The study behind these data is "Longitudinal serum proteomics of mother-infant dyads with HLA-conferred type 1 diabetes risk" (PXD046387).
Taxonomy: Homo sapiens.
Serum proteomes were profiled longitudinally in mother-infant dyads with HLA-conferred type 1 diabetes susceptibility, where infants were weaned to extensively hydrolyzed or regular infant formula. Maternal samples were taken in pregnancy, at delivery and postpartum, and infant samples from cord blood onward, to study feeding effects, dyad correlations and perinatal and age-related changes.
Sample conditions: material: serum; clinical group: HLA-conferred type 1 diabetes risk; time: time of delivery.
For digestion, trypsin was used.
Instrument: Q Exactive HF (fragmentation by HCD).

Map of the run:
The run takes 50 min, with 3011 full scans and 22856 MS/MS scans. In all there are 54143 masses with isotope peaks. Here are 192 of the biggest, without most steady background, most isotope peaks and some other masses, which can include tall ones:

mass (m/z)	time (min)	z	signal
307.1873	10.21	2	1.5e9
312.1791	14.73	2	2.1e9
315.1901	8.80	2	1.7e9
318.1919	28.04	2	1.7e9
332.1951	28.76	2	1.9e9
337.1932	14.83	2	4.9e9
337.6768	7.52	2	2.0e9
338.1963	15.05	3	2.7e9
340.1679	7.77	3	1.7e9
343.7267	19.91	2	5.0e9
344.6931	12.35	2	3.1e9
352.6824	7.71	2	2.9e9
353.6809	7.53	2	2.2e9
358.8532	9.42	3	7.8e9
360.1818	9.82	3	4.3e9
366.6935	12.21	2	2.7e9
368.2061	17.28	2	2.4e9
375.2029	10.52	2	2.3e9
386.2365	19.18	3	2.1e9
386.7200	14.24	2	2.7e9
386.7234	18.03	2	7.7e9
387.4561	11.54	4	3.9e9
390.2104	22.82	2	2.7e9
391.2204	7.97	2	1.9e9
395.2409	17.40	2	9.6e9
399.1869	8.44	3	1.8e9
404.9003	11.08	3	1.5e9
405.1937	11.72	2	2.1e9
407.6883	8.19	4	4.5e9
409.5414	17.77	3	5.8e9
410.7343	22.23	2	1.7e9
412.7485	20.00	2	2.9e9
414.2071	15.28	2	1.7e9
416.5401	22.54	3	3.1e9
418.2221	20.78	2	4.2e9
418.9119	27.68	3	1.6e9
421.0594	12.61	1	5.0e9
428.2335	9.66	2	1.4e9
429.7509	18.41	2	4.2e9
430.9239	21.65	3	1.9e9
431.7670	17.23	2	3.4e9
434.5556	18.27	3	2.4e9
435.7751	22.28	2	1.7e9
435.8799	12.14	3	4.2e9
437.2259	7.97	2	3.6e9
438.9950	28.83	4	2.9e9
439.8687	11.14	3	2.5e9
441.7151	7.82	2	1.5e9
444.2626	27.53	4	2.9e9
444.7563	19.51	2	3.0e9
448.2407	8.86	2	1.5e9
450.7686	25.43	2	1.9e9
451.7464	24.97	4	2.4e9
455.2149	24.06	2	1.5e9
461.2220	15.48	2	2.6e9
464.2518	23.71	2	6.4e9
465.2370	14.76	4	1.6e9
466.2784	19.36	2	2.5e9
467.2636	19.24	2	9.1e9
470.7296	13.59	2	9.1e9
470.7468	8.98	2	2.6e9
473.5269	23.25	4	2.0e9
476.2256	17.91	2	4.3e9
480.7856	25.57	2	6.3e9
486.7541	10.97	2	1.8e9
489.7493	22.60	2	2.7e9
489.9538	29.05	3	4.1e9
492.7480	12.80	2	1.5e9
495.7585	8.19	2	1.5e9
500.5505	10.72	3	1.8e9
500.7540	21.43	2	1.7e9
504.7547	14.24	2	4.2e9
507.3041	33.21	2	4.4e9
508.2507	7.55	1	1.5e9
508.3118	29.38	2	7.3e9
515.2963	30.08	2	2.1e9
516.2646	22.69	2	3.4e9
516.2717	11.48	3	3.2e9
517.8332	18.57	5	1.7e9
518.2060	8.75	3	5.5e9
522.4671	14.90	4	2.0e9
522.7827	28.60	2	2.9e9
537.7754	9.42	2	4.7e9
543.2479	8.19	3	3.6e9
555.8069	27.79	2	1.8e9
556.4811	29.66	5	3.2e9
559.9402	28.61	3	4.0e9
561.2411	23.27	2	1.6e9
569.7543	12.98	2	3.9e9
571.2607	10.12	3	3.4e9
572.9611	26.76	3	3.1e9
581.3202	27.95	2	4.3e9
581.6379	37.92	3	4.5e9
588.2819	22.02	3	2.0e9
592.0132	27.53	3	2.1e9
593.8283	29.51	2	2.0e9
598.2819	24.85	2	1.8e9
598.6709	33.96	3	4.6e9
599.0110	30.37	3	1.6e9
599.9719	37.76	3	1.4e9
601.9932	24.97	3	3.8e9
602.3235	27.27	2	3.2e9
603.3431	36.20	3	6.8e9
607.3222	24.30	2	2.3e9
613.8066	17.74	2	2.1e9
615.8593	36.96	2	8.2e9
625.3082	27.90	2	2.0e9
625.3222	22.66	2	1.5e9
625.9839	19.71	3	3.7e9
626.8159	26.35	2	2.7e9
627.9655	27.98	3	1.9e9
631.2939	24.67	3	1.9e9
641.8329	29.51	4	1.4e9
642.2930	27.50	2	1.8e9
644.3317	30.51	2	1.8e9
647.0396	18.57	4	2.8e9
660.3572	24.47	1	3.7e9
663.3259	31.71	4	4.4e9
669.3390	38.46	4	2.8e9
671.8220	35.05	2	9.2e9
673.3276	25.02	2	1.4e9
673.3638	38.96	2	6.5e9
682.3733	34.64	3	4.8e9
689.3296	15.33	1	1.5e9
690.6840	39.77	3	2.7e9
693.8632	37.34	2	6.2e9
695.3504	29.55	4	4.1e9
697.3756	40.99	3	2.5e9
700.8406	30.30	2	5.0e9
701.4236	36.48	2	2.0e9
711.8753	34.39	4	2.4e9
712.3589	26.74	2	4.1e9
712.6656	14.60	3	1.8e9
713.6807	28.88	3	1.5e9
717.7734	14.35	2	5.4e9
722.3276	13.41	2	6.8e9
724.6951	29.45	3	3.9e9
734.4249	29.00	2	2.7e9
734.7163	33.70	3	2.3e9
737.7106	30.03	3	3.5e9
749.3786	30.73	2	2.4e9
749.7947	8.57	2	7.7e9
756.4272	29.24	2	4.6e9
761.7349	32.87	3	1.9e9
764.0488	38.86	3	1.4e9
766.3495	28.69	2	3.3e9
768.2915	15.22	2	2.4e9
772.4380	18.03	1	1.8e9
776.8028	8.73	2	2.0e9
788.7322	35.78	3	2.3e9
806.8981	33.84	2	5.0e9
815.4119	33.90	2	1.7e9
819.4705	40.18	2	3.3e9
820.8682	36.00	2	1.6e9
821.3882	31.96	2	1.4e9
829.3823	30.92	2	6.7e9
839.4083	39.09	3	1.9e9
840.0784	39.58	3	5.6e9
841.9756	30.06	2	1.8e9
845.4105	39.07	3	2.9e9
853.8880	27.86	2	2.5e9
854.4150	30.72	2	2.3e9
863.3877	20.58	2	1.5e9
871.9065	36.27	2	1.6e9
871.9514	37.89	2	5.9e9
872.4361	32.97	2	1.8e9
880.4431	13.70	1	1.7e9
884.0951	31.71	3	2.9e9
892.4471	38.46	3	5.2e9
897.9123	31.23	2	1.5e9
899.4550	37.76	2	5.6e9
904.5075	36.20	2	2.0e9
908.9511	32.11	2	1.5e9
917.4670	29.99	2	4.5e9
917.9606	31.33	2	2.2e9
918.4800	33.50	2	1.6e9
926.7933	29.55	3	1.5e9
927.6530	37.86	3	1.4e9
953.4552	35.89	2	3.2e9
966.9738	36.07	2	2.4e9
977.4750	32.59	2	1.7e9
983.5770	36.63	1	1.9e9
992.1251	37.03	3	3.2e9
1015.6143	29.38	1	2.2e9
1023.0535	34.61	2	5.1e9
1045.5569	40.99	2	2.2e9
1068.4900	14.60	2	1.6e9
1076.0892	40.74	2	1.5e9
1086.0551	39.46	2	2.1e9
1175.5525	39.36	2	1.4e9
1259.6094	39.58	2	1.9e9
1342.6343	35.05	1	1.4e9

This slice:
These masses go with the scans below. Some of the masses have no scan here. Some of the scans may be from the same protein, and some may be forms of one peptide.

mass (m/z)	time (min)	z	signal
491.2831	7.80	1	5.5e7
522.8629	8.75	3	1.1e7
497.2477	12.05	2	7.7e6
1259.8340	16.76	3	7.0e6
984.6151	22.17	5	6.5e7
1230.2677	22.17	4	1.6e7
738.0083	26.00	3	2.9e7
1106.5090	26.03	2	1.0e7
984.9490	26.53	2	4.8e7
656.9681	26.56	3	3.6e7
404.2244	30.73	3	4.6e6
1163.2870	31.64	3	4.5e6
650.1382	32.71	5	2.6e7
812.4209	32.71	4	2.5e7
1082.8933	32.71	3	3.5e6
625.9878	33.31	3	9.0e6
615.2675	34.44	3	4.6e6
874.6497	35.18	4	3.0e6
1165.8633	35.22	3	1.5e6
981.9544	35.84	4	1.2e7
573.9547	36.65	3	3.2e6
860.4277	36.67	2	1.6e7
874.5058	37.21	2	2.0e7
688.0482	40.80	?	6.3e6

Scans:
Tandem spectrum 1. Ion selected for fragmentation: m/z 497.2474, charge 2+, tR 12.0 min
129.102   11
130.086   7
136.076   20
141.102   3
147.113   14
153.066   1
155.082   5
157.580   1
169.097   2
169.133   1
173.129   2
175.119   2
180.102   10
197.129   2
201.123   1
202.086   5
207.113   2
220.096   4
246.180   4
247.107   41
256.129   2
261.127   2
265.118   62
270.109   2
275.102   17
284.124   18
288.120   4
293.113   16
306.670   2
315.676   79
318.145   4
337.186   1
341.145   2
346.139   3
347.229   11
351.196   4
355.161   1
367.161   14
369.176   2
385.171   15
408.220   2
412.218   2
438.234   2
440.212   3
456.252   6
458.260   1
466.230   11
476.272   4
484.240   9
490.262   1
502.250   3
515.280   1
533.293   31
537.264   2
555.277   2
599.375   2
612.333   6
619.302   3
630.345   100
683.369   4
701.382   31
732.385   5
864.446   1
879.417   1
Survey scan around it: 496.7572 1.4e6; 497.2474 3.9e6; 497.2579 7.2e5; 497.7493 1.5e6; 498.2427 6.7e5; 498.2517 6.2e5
Peptide call: EYAPGETVK, 99%
Protein: von Willebrand factor (VWF, P04275)
Labelled peaks: 129.10 (y1-H2O), 130.09 (y1-NH3), 136.08 (imm(Y)), 141.10 (internal AP-CO), 147.11 (y1), 155.08 (internal PG), 169.10 (internal AP), 173.13 (internal TV-CO), 201.12 (internal TV), 246.18 (y2), 265.12 (a2), 270.11 (internal GET-H2O), 275.10 (b2-H2O), 284.12 (internal PGE), 288.12 (internal GET), 293.11 (b2), 306.67 (y6-H2O++), 315.68 (y6++), 346.14 (b3-H2O), 347.23 (y3), 351.20 (y7++), 355.16 (internal APGE), 385.17 (internal PGET), 458.26 (y4-H2O), 476.27 (y4), 484.24 (internal PGETV), 515.28 (y5-H2O), 533.29 (y5), 612.33 (y6-H2O), 630.35 (y6), 683.37 (y7-H2O), 701.38 (y7), 864.45 (y8)

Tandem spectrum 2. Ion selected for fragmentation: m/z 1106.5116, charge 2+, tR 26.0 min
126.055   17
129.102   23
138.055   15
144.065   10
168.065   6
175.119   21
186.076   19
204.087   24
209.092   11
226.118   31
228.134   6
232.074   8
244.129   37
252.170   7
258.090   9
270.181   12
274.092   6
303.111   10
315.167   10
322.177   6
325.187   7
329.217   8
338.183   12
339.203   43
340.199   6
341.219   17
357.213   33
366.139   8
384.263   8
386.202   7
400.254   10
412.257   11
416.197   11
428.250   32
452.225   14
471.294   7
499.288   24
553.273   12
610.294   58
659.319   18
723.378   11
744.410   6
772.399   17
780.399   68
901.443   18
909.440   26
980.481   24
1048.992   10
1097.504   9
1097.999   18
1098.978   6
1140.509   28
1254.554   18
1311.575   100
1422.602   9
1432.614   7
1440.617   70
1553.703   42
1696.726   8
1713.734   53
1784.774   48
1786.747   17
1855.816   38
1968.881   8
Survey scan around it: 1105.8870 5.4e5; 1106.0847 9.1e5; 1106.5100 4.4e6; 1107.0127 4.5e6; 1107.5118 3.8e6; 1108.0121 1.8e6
Peptide call: DKLAAC(cam)LEGNC(cam)AEGLGTNYR, 99%
Protein: Prothrombin (F2, P00734)
Labelled peaks: 175.12 (y1), 226.12 (b2-H2O), 228.13 (internal GLG), 232.07 (internal AC(cam)), 244.13 (b2), 303.11 (internal AAC(cam)), 329.22 (a3), 338.18 (y2), 339.20 (b3-H2O), 357.21 (b3), 384.26 (internal KLAA), 386.20 (internal LGTN), 400.25 (a4), 416.20 (internal LAAC(cam)), 428.25 (b4), 452.23 (y3), 471.29 (a5), 499.29 (b5), 553.27 (y4), 610.29 (y5), 659.32 (b6), 723.38 (y6), 744.41 (a7), 772.40 (b7), 780.40 (y7), 901.44 (b8), 909.44 (y8), 980.48 (y9), 1048.99 (y19++), 1097.50 (prec-H2O++), 1098.00 (prec-NH3++), 1140.51 (y10), 1254.55 (y11), 1311.58 (y12), 1422.60 (y13-H2O), 1432.61 (b13), 1440.62 (y13), 1553.70 (y14), 1713.73 (y15), 1784.77 (y16), 1855.82 (y17), 1968.88 (y18)

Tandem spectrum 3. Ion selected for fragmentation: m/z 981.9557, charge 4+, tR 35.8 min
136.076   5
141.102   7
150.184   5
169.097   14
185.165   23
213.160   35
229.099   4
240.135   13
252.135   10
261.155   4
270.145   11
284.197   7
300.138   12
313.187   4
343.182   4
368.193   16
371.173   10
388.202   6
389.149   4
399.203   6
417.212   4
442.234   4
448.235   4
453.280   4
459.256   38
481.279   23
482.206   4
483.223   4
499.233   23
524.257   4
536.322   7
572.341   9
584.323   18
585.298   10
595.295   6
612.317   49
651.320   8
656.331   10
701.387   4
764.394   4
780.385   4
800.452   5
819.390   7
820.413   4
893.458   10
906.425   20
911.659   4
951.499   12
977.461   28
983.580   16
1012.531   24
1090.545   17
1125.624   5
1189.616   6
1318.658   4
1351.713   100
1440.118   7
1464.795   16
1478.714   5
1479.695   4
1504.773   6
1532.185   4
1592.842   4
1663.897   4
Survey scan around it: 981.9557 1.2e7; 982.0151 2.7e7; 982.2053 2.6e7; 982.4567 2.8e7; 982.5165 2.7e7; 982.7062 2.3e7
Peptide call: VLAPATFYAIC(cam)QQDSC(cam)HQEQVC(cam)EVIASYAHLC(cam)R, 90%
Protein: von Willebrand factor (VWF, P04275)
Labelled peaks: 136.08 (imm(Y)), 185.17 (a2), 213.16 (b2), 240.14 (internal APA), 252.14 (internal PAT-H2O), 270.15 (internal PAT), 284.20 (b3), 389.15 (internal VC(cam)E), 417.21 (internal PATF), 448.24 (y3), 483.22 (internal ATFY), 585.30 (y4), 651.32 (y11-NH3++), 656.33 (y5), 780.39 (y13-H2O++), 819.39 (y6), 906.43 (y7), 977.46 (y8), 1090.55 (y9), 1189.62 (y10), 1318.66 (y11)

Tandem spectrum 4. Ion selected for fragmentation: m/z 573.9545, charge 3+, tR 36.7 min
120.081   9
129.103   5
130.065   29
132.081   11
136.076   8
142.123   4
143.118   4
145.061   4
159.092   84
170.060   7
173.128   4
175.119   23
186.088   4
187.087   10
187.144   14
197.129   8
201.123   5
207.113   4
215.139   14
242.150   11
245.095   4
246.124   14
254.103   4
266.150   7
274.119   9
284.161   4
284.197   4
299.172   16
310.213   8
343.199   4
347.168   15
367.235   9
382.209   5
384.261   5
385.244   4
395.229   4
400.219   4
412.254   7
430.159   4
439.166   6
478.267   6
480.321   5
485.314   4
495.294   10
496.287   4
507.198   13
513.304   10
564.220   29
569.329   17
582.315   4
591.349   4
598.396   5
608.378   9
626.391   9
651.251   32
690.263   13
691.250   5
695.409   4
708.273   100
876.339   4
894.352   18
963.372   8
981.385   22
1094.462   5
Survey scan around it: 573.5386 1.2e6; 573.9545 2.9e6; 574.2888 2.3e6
Peptide call: LTLQGIISWGSGC(cam)GDR, 99%
Protein: Coagulation factor XII (F12, P00748)
Labelled peaks: 145.06 (internal GS), 159.09 (imm(W)), 173.13 (internal IS-CO), 175.12 (y1), 186.09 (internal QG), 187.14 (a2), 197.13 (b2-H2O), 201.12 (internal IS), 215.14 (b2), 242.15 (internal LQ), 245.10 (y4-H2O++), 246.12 (internal SW-CO), 254.10 (y4++), 274.12 (internal SW), 284.20 (internal GII), 299.17 (internal LQG), 310.21 (b3-H2O), 343.20 (internal TLQ), 347.17 (y3), 400.22 (internal TLQG), 412.25 (internal LQGI), 439.17 (y8-NH3++), 495.29 (b5-H2O), 507.20 (y4), 513.30 (b5), 564.22 (y5), 598.40 (a6), 608.38 (b6-H2O), 626.39 (b6), 651.25 (y6), 690.26 (y7-H2O), 691.25 (y7-NH3), 708.27 (y7), 876.34 (y8-H2O), 894.35 (y8), 963.37 (y9-H2O), 981.39 (y9), 1094.46 (y10)

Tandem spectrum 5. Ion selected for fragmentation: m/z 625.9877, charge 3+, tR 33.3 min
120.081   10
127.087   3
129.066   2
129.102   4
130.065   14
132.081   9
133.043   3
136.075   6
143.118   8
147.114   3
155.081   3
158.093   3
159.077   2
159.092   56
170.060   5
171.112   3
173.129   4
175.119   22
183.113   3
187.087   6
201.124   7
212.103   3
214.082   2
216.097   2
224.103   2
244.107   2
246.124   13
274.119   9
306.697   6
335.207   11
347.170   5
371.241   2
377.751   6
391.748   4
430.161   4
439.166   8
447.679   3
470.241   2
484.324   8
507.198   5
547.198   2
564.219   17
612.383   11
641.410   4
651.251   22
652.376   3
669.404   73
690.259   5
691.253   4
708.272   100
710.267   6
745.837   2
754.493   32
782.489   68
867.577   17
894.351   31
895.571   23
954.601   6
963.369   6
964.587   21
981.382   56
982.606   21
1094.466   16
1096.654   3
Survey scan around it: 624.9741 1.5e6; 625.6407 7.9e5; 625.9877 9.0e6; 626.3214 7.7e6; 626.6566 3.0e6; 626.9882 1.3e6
Relative to scan 4, this peptide measures about 156.10 Da heavier. Shared peaks include scan 4's y3, y4, y5, y6, y7, y8, y9 and y10. Shifted by that mass: that scan's b2 to 371.24 (b3 here), b5 to 669.40 (b6 here), b6 to 782.49 (b7 here).
Peptide call: RLTLQGIISWGSGC(cam)GDR, 99%
Protein: Coagulation factor XII (F12, P00748)
Labelled peaks: 127.09 (b2-NH3++), 133.04 (imm(C(cam))), 143.12 (internal GI-CO), 158.09 (y1-NH3), 159.09 (imm(W)), 171.11 (internal GI), 173.13 (internal IS-CO), 175.12 (y1), 183.11 (internal IS-H2O), 201.12 (internal IS), 244.11 (internal WG), 246.12 (internal SW-CO), 274.12 (internal SW), 306.70 (b5++), 335.21 (b6++), 347.17 (y3), 371.24 (b3), 391.75 (b7++), 439.17 (y8-NH3++), 447.68 (y8++), 484.32 (b4), 507.20 (y4), 547.20 (y5-NH3), 564.22 (y5), 612.38 (b5), 641.41 (a6), 651.25 (y6), 652.38 (b6-NH3), 669.40 (b6), 690.26 (y7-H2O), 691.25 (y7-NH3), 708.27 (y7), 754.49 (a7), 782.49 (b7), 867.58 (a8), 894.35 (y8), 895.57 (b8), 963.37 (y9-H2O), 964.59 (b9-H2O), 981.38 (y9), 982.61 (b9), 1094.47 (y10)

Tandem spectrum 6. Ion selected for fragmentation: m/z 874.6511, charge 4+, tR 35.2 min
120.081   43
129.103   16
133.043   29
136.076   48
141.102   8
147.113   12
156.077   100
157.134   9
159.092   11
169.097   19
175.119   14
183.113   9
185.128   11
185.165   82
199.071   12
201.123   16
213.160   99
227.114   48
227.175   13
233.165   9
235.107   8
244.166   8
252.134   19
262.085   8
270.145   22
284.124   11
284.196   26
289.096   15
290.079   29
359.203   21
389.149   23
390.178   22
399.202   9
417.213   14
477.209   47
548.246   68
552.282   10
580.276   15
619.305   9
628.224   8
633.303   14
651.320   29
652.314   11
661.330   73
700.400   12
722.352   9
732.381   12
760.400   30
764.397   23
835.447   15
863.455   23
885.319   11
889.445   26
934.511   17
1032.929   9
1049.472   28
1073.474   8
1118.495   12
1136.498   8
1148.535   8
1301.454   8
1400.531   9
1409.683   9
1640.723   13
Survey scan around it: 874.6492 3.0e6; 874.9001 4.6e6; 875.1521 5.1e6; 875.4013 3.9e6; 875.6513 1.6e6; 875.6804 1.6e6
Relative to scan 3, the neutral mass is about 429.22 Da lighter. Recurring here: that scan's b2 and b3. Moved by the same mass: that scan's y4 to 156.08 (y1 here), y5 to 227.11 (y2 here), y6 to 390.18 (y3 here), y7 to 477.21 (y4 here), y8 to 548.25 (y5 here).
Peptide call: VLAPATFYAIC(cam)QQDSC(cam)HQEQVC(cam)EVIASYAH, 99%
Protein: von Willebrand factor (VWF, P04275)
Labelled peaks: 120.08 (imm(F)), 133.04 (imm(C(cam))), 136.08 (imm(Y)), 141.10 (internal AP-CO), 156.08 (y1), 157.13 (internal LA-CO), 169.10 (internal AP), 185.13 (internal LA), 185.17 (a2), 213.16 (b2), 227.11 (y2), 235.11 (internal YA), 252.13 (internal PAT-H2O), 262.09 (internal C(cam)E-CO), 270.15 (internal PAT), 284.20 (b3), 289.10 (internal C(cam)Q), 290.08 (internal C(cam)E), 389.15 (internal VC(cam)E), 390.18 (y3), 417.21 (internal PATF), 477.21 (y4), 548.25 (y5), 580.28 (internal PATFY), 661.33 (y6), 700.40 (b7), 760.40 (y7), 863.46 (b8), 889.45 (y8), 934.51 (b9), 1049.47 (y9), 1148.54 (y10)

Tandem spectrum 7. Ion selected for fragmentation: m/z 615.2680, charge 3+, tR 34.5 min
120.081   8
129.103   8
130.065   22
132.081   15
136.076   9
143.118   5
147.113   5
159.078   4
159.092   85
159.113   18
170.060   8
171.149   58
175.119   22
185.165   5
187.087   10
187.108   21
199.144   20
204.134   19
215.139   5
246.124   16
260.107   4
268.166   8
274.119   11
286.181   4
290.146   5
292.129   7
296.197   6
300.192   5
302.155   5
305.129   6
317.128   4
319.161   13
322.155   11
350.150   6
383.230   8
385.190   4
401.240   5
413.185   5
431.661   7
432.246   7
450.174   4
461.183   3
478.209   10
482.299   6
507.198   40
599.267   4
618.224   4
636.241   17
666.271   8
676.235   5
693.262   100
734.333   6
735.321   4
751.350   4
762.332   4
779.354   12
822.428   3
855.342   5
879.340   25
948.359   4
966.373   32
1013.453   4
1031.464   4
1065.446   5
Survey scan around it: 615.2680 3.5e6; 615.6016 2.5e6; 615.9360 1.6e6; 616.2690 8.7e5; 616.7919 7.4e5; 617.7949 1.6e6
Peptide call: WYQMGIVSWGEGC(cam)DR, 99%
Protein: Prothrombin (F2, P00734)
Labelled peaks: 136.08 (imm(Y)), 159.09 (imm(W)), 159.11 (internal VS-CO), 175.12 (y1), 187.11 (internal VS), 246.12 (internal SW-CO), 260.11 (internal QM), 274.12 (internal SW), 290.15 (y2), 292.13 (internal YQ), 300.19 (internal IVS), 302.16 (internal MGI), 317.13 (internal QMG), 322.16 (a2), 350.15 (b2), 431.66 (y7-NH3++), 450.17 (y3), 461.18 (b3-NH3), 478.21 (b3), 507.20 (y4), 618.22 (y5-H2O), 636.24 (y5), 666.27 (b5), 676.24 (y6-NH3), 693.26 (y6), 762.33 (b6-NH3), 779.35 (b6), 879.34 (y7), 948.36 (y8-H2O), 966.37 (y8), 1065.45 (y9)

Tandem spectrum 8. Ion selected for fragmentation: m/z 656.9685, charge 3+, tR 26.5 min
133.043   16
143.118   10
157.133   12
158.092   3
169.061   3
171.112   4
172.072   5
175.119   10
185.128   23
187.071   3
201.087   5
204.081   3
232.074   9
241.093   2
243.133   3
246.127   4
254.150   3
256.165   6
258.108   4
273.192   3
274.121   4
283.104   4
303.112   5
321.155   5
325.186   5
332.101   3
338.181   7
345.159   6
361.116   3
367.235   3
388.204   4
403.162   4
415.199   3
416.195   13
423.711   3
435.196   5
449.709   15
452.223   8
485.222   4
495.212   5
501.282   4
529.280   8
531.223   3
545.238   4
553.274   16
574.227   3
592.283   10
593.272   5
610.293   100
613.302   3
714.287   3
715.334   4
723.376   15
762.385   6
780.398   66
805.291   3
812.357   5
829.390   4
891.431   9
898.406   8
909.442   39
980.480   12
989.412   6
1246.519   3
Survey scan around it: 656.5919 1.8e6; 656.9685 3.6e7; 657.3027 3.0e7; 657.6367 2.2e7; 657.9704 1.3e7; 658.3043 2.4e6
Relative to scan 2, this peptide measures about 243.12 Da lighter. The peaks in common include scan 2's y2, y3, y4, y5, y6, y7, y8 and y9. Moved by the same mass: scan 2's b4 to 185.13 (b2 here), b5 to 256.17 (b3 here), b6 to 416.20 (b4 here), b7 to 529.28 (b5 here).
Peptide call: LAAC(cam)LEGNC(cam)AEGLGTNYR, 99%
Protein: Prothrombin (F2, P00734)
Labelled peaks: 133.04 (imm(C(cam))), 143.12 (internal GL-CO), 157.13 (a2), 158.09 (y1-NH3), 169.06 (internal EG-H2O), 171.11 (internal GL), 172.07 (internal GN), 175.12 (y1), 185.13 (b2), 187.07 (internal EG), 201.09 (internal AE), 204.08 (internal AC(cam)-CO), 232.07 (internal AC(cam)), 243.13 (internal LE), 246.13 (internal C(cam)L-CO), 256.17 (b3), 258.11 (internal AEG), 274.12 (internal C(cam)L), 303.11 (internal AAC(cam)), 321.16 (y2-NH3), 332.10 (internal GNC(cam)), 338.18 (y2), 345.16 (internal AC(cam)L), 361.12 (internal C(cam)AE), 388.20 (a4), 403.16 (internal C(cam)LE), 416.20 (b4), 435.20 (y3-NH3), 452.22 (y3), 501.28 (a5), 529.28 (b5), 553.27 (y4), 592.28 (y5-H2O), 593.27 (y5-NH3), 610.29 (y5), 723.38 (y6), 762.39 (y7-H2O), 780.40 (y7), 812.36 (b8-NH3), 829.39 (b8), 891.43 (y8-H2O), 909.44 (y8), 980.48 (y9), 989.41 (b9), 1246.52 (b12)

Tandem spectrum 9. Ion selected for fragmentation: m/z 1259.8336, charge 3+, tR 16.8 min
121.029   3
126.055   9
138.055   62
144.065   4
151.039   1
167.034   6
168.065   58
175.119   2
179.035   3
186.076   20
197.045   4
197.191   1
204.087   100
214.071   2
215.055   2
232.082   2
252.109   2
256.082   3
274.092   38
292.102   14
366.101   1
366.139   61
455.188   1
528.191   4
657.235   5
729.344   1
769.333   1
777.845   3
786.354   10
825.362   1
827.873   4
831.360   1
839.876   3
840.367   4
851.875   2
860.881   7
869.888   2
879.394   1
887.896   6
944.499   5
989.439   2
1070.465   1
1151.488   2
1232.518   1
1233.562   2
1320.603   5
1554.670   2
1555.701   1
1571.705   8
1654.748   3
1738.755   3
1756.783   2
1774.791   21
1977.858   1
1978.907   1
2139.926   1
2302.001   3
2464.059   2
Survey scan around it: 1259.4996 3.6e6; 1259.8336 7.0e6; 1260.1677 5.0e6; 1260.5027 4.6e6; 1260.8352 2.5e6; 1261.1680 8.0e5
Peptide call: N(HexNAc4Hex5NeuAc2)HSC(cam)EPC(cam)QTLAVR at M+1, 90%
Protein: Coagulation factor XII (F12, P00748)
Labelled peaks: 138.06 (oxonium HexNAc fragment), 144.07 (oxonium HexNAc fragment), 168.07 (oxonium HexNAc-2H2O), 175.12 (y1), 186.08 (oxonium HexNAc-H2O), 204.09 (oxonium HexNAc), 252.11 (b2), 274.09 (oxonium NeuAc-H2O), 292.10 (oxonium NeuAc), 366.14 (oxonium HexHexNAc), 528.19 (oxonium Hex2HexNAc), 657.24 (oxonium HexHexNAcNeuAc), 786.35 (Y0++), 887.90 (Y1++), 944.50 (y8), 989.44 (Y2++), 1070.47 (Y3++), 1151.49 (Y4++), 1232.52 (Y5++), 1233.56 (y10), 1320.60 (y11), 1571.71 (Y0), 1774.79 (Y1), 1977.86 (Y2), 2139.93 (Y3)

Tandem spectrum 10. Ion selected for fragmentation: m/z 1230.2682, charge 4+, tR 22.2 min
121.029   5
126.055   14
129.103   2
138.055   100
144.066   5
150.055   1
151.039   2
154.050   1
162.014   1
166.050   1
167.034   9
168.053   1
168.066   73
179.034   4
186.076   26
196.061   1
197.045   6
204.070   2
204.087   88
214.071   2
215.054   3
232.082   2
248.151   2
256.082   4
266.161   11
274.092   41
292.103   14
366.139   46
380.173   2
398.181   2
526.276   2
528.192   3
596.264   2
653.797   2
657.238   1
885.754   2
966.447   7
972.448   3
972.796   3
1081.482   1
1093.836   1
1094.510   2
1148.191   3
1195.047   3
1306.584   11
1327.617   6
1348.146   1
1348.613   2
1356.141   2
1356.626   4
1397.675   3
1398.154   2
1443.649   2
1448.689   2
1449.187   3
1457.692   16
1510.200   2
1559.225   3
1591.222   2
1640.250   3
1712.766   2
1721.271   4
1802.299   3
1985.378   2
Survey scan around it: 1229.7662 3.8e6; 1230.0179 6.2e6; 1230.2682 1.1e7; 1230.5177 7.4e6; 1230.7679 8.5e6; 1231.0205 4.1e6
Peptide call: none found

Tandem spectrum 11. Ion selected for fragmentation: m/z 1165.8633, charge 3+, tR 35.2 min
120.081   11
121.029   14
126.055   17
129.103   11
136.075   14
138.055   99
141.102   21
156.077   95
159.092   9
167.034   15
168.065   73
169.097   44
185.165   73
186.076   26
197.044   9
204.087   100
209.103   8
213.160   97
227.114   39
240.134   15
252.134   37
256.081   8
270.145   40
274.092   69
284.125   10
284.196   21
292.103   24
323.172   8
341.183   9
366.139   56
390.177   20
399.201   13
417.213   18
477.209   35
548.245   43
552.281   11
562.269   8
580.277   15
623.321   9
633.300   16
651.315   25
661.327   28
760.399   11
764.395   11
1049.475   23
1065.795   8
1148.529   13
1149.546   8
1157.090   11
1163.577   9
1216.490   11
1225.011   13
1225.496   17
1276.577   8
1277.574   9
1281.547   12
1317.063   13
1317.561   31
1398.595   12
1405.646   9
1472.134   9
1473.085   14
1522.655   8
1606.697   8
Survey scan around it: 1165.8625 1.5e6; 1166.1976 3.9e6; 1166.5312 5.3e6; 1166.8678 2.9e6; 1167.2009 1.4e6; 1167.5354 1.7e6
The same neutral mass as scan 6, at another charge and at about the same time. Shared peaks include that scan's y2, y3, y4, y5, y6, y7, y9 and y10.
Peptide call: VLAPATFYAIC(cam)QQDSC(cam)HQEQVC(cam)EVIASYAH, 99%
Protein: von Willebrand factor (VWF, P04275)
Labelled peaks: 120.08 (imm(F)), 136.08 (imm(Y)), 156.08 (y1), 185.17 (a2), 209.10 (y2-H2O), 213.16 (b2), 227.11 (y2), 240.13 (internal APA), 252.13 (internal PAT-H2O), 270.15 (internal PAT), 284.20 (b3), 341.18 (internal APAT), 390.18 (y3), 417.21 (internal PATF), 477.21 (y4), 548.25 (y5), 580.28 (internal PATFY), 651.32 (internal PATFYA), 661.33 (y6), 760.40 (y7), 1049.48 (y9), 1148.53 (y10), 1216.49 (y20-NH3++), 1225.01 (y20++), 1281.55 (y21++), 1317.06 (y22++), 1317.56 (y22++ isotope), 1398.60 (y23++), 1405.65 (y12), 1472.13 (y24++), 1522.66 (y25++), 1606.70 (y27++)

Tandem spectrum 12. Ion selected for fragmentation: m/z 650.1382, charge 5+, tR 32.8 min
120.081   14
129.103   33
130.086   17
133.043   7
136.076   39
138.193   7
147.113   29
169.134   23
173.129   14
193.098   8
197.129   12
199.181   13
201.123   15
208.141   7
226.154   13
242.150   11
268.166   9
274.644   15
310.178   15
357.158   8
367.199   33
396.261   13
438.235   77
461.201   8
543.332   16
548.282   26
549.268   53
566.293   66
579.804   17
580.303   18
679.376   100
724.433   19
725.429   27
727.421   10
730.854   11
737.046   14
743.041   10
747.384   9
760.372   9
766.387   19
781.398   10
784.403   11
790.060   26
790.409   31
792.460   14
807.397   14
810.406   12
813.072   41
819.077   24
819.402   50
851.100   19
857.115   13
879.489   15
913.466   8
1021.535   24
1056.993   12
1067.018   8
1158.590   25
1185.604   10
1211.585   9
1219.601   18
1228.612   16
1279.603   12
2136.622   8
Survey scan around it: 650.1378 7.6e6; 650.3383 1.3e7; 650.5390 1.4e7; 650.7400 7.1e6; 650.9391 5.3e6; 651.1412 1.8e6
Peptide call: KPVAFSDYIHPVC(cam)LPDRETAASLLQAGYK, 99%
Protein: Prothrombin (F2, P00734)
Labelled peaks: 120.08 (imm(F)), 129.10 (y1-H2O), 130.09 (y1-NH3), 133.04 (imm(C(cam))), 136.08 (imm(Y)), 147.11 (y1), 169.13 (internal PV-CO), 173.13 (internal SL-CO), 197.13 (internal PV), 201.12 (internal SL), 208.14 (b2-H2O), 226.15 (b2), 242.15 (internal LQ), 268.17 (internal PVA), 310.18 (y2), 357.16 (internal PVC(cam)), 367.20 (y3), 396.26 (b4), 438.24 (y4), 543.33 (b5), 549.27 (y5-NH3), 566.29 (y5), 579.80 (b10++), 580.30 (b10++ isotope), 679.38 (y6), 766.39 (b20+++), 790.06 (b21+++), 792.46 (y7), 819.08 (b22+++), 879.49 (y8), 1021.54 (b9), 1158.59 (b10), 1219.60 (b22-NH3++)

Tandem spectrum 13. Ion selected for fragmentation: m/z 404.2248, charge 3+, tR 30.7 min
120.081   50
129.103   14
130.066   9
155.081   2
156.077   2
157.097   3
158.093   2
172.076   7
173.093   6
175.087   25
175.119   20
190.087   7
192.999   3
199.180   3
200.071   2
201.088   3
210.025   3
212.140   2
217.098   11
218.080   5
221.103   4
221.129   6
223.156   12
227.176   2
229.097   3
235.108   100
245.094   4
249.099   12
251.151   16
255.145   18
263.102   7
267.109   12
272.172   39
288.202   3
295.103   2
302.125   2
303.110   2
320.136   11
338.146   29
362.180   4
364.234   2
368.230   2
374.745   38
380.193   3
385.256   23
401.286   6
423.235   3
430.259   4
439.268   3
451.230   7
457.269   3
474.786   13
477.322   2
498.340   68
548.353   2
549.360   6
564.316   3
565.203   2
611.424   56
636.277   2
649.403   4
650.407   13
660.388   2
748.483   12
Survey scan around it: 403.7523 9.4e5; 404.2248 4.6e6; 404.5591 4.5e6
Peptide call: DFAEHLLIPR, 99%
Protein: Vitamin K-dependent protein Z (PROZ, P22891)
Labelled peaks: 120.08 (imm(F)), 158.09 (y1-NH3), 173.09 (internal AE-CO), 175.12 (y1), 199.18 (internal LL-CO), 201.09 (internal AE), 223.16 (internal HL-CO), 227.18 (internal LL), 235.11 (a2), 245.09 (b2-H2O), 249.10 (internal EH-H2O), 251.15 (internal HL), 255.15 (y2-NH3), 263.10 (b2), 267.11 (internal EH), 272.17 (y2), 320.14 (internal AEH-H2O), 338.15 (internal AEH), 362.18 (internal EHL-H2O), 364.23 (internal HLL), 368.23 (y3-NH3), 374.75 (y6++), 380.19 (internal EHL), 385.26 (y3), 430.26 (y7-H2O++), 439.27 (y7++), 451.23 (internal AEHL), 474.79 (y8++), 477.32 (internal HLLI), 498.34 (y4), 611.42 (y5), 748.48 (y6)

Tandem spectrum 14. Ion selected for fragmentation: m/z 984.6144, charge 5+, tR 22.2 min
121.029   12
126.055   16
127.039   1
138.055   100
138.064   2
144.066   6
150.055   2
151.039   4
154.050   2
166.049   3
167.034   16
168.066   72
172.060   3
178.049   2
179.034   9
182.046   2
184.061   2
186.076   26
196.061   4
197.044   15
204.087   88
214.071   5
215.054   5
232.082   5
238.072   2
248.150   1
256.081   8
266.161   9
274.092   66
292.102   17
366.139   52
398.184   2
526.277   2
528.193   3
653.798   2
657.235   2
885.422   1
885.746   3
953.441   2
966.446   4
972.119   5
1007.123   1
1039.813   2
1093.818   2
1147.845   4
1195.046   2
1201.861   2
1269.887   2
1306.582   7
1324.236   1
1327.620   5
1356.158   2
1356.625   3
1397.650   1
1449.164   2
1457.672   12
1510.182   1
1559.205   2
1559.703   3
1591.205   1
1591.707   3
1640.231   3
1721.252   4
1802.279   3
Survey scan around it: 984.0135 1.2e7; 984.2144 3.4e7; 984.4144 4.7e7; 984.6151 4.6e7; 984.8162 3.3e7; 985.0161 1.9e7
Peptide call: no confident match

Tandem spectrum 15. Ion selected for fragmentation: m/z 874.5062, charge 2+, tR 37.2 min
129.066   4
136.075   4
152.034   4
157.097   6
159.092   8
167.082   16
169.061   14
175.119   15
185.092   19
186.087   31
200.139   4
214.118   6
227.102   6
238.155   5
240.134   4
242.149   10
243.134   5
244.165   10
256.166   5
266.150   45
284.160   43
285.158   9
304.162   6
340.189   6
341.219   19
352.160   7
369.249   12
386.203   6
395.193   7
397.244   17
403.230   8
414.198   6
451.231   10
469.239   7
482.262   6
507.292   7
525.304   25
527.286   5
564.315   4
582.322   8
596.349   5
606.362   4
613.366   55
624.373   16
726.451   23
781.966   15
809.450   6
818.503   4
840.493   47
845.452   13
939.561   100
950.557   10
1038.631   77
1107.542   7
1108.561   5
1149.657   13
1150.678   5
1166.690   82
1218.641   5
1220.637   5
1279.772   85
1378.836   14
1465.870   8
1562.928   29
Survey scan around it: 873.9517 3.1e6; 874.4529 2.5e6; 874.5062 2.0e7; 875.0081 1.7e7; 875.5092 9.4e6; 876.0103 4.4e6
Peptide call: GQPSVLQVVNLPIVER, 99%
Protein: Prothrombin (F2, P00734)
Labelled peaks: 157.10 (internal PS-CO), 167.08 (internal PS-H2O), 169.06 (b2-NH3), 175.12 (y1), 185.09 (internal PS), 186.09 (b2), 214.12 (internal VN), 242.15 (internal LQ), 266.15 (internal PSV-H2O), 284.16 (internal PSV), 304.16 (y2), 341.22 (internal VLQ), 352.16 (b4-H2O), 386.20 (y3-NH3), 397.24 (internal PSVL), 403.23 (y3), 451.23 (b5-H2O), 469.24 (b5), 525.30 (internal PSVLQ), 564.32 (b6-H2O), 582.32 (b6), 613.37 (y5), 624.37 (internal PSVLQV), 726.45 (y6), 781.97 (y14++), 809.45 (b8), 840.49 (y7), 939.56 (y8), 1038.63 (y9), 1149.66 (y10-NH3), 1166.69 (y10), 1279.77 (y11), 1378.84 (y12), 1465.87 (y13), 1562.93 (y14)

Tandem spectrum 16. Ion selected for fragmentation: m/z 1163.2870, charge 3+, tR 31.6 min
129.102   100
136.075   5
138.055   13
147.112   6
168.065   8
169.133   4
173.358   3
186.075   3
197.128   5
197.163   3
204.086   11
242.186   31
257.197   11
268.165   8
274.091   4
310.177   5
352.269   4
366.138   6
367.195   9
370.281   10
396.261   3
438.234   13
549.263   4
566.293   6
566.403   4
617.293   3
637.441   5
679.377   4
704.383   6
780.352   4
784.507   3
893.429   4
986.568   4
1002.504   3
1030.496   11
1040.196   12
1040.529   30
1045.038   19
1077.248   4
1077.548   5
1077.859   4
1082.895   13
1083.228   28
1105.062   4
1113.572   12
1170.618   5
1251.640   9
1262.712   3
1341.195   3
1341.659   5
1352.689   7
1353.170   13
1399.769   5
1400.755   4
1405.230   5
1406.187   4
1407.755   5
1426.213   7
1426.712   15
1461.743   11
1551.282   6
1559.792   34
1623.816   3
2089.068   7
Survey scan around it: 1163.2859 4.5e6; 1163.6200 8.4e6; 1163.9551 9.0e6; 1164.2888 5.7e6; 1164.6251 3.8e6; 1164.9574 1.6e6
Relative to scan 12, this peptide measures about 241.18 Da heavier. Shared peaks include scan 12's y1, y2, y3, y4, y5 and y6. Moved by the same mass: scan 12's b4 to 637.44 (b6 here), b5 to 784.51 (b7 here), b9 to 1262.71 (b11 here), b10 to 1399.77 (b12 here).
Peptide call: LKKPVAFSDYIHPVC(cam)LPDRETAASLLQAGYK, 99%
Protein: Prothrombin (F2, P00734)
Labelled peaks: 129.10 (y1-H2O), 136.08 (imm(Y)), 147.11 (y1), 169.13 (internal PV-CO), 197.13 (internal PV), 242.19 (b2), 257.20 (internal KK), 268.17 (internal PVA), 310.18 (y2), 352.27 (b3-H2O), 367.20 (y3), 370.28 (b3), 396.26 (internal KPVA), 438.23 (y4), 549.26 (y5-NH3), 566.29 (y5), 566.40 (b5), 617.29 (internal PVAFSD), 637.44 (b6), 679.38 (y6), 704.38 (y13++), 784.51 (b7), 986.57 (b9), 1040.20 (y28+++), 1040.53 (y28+++ isotope), 1045.04 (y19++), 1082.90 (y29+++), 1083.23 (y29+++ isotope), 1105.06 (y20-NH3++), 1113.57 (y20++), 1251.64 (y12), 1262.71 (b11), 1352.69 (y24++), 1399.77 (b12), 1405.23 (b25++), 1407.76 (y13), 1426.21 (y25++), 1426.71 (y25++ isotope), 1461.74 (y26++), 1551.28 (y28-NH3++), 1559.79 (y28++), 1623.82 (y29++), 2089.07 (y19)

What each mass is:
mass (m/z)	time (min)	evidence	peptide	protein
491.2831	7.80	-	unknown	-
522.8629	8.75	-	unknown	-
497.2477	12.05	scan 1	EYAPGETVK	VWF
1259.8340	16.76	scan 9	N(HexNAc4Hex5NeuAc2)HSC(cam)EPC(cam)QTLAVR at M+1	F12
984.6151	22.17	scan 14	unknown	-
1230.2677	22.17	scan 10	unknown	-
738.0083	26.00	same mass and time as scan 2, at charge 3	DKLAAC(cam)LEGNC(cam)AEGLGTNYR	F2
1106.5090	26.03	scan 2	DKLAAC(cam)LEGNC(cam)AEGLGTNYR	F2
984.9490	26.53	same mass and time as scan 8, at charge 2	LAAC(cam)LEGNC(cam)AEGLGTNYR	F2
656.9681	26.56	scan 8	LAAC(cam)LEGNC(cam)AEGLGTNYR	F2
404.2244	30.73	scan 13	DFAEHLLIPR	PROZ
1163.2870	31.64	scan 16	LKKPVAFSDYIHPVC(cam)LPDRETAASLLQAGYK	F2
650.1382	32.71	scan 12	KPVAFSDYIHPVC(cam)LPDRETAASLLQAGYK	F2
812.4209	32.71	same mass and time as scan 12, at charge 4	KPVAFSDYIHPVC(cam)LPDRETAASLLQAGYK	F2
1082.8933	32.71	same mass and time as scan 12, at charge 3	KPVAFSDYIHPVC(cam)LPDRETAASLLQAGYK	F2
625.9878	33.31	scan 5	RLTLQGIISWGSGC(cam)GDR	F12
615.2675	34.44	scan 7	WYQMGIVSWGEGC(cam)DR	F2
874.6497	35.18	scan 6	VLAPATFYAIC(cam)QQDSC(cam)HQEQVC(cam)EVIASYAH	VWF
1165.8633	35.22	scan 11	VLAPATFYAIC(cam)QQDSC(cam)HQEQVC(cam)EVIASYAH	VWF
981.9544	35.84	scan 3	VLAPATFYAIC(cam)QQDSC(cam)HQEQVC(cam)EVIASYAHLC(cam)R	VWF
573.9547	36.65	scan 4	LTLQGIISWGSGC(cam)GDR	F12
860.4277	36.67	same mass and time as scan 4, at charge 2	LTLQGIISWGSGC(cam)GDR	F12
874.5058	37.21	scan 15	GQPSVLQVVNLPIVER	F2
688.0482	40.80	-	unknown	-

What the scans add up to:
- Scans 1, 3, 6 and 11: 3 peptides of von Willebrand factor (VWF, P04275). These scans cover residues 835-843 and 2153-2185 of its 2813 residues.
- Scans 2, 7, 8, 12, 15 and 16: 6 peptides of Prothrombin (F2, P00734). These scans cover residues 98-117, 468-498, 518-533 and 582-596 of its 622 residues.
- Scans 4, 5 and 9: 3 peptides of Coagulation factor XII (F12, P00748). These scans cover residues 433-445 and 577-593 of its 615 residues.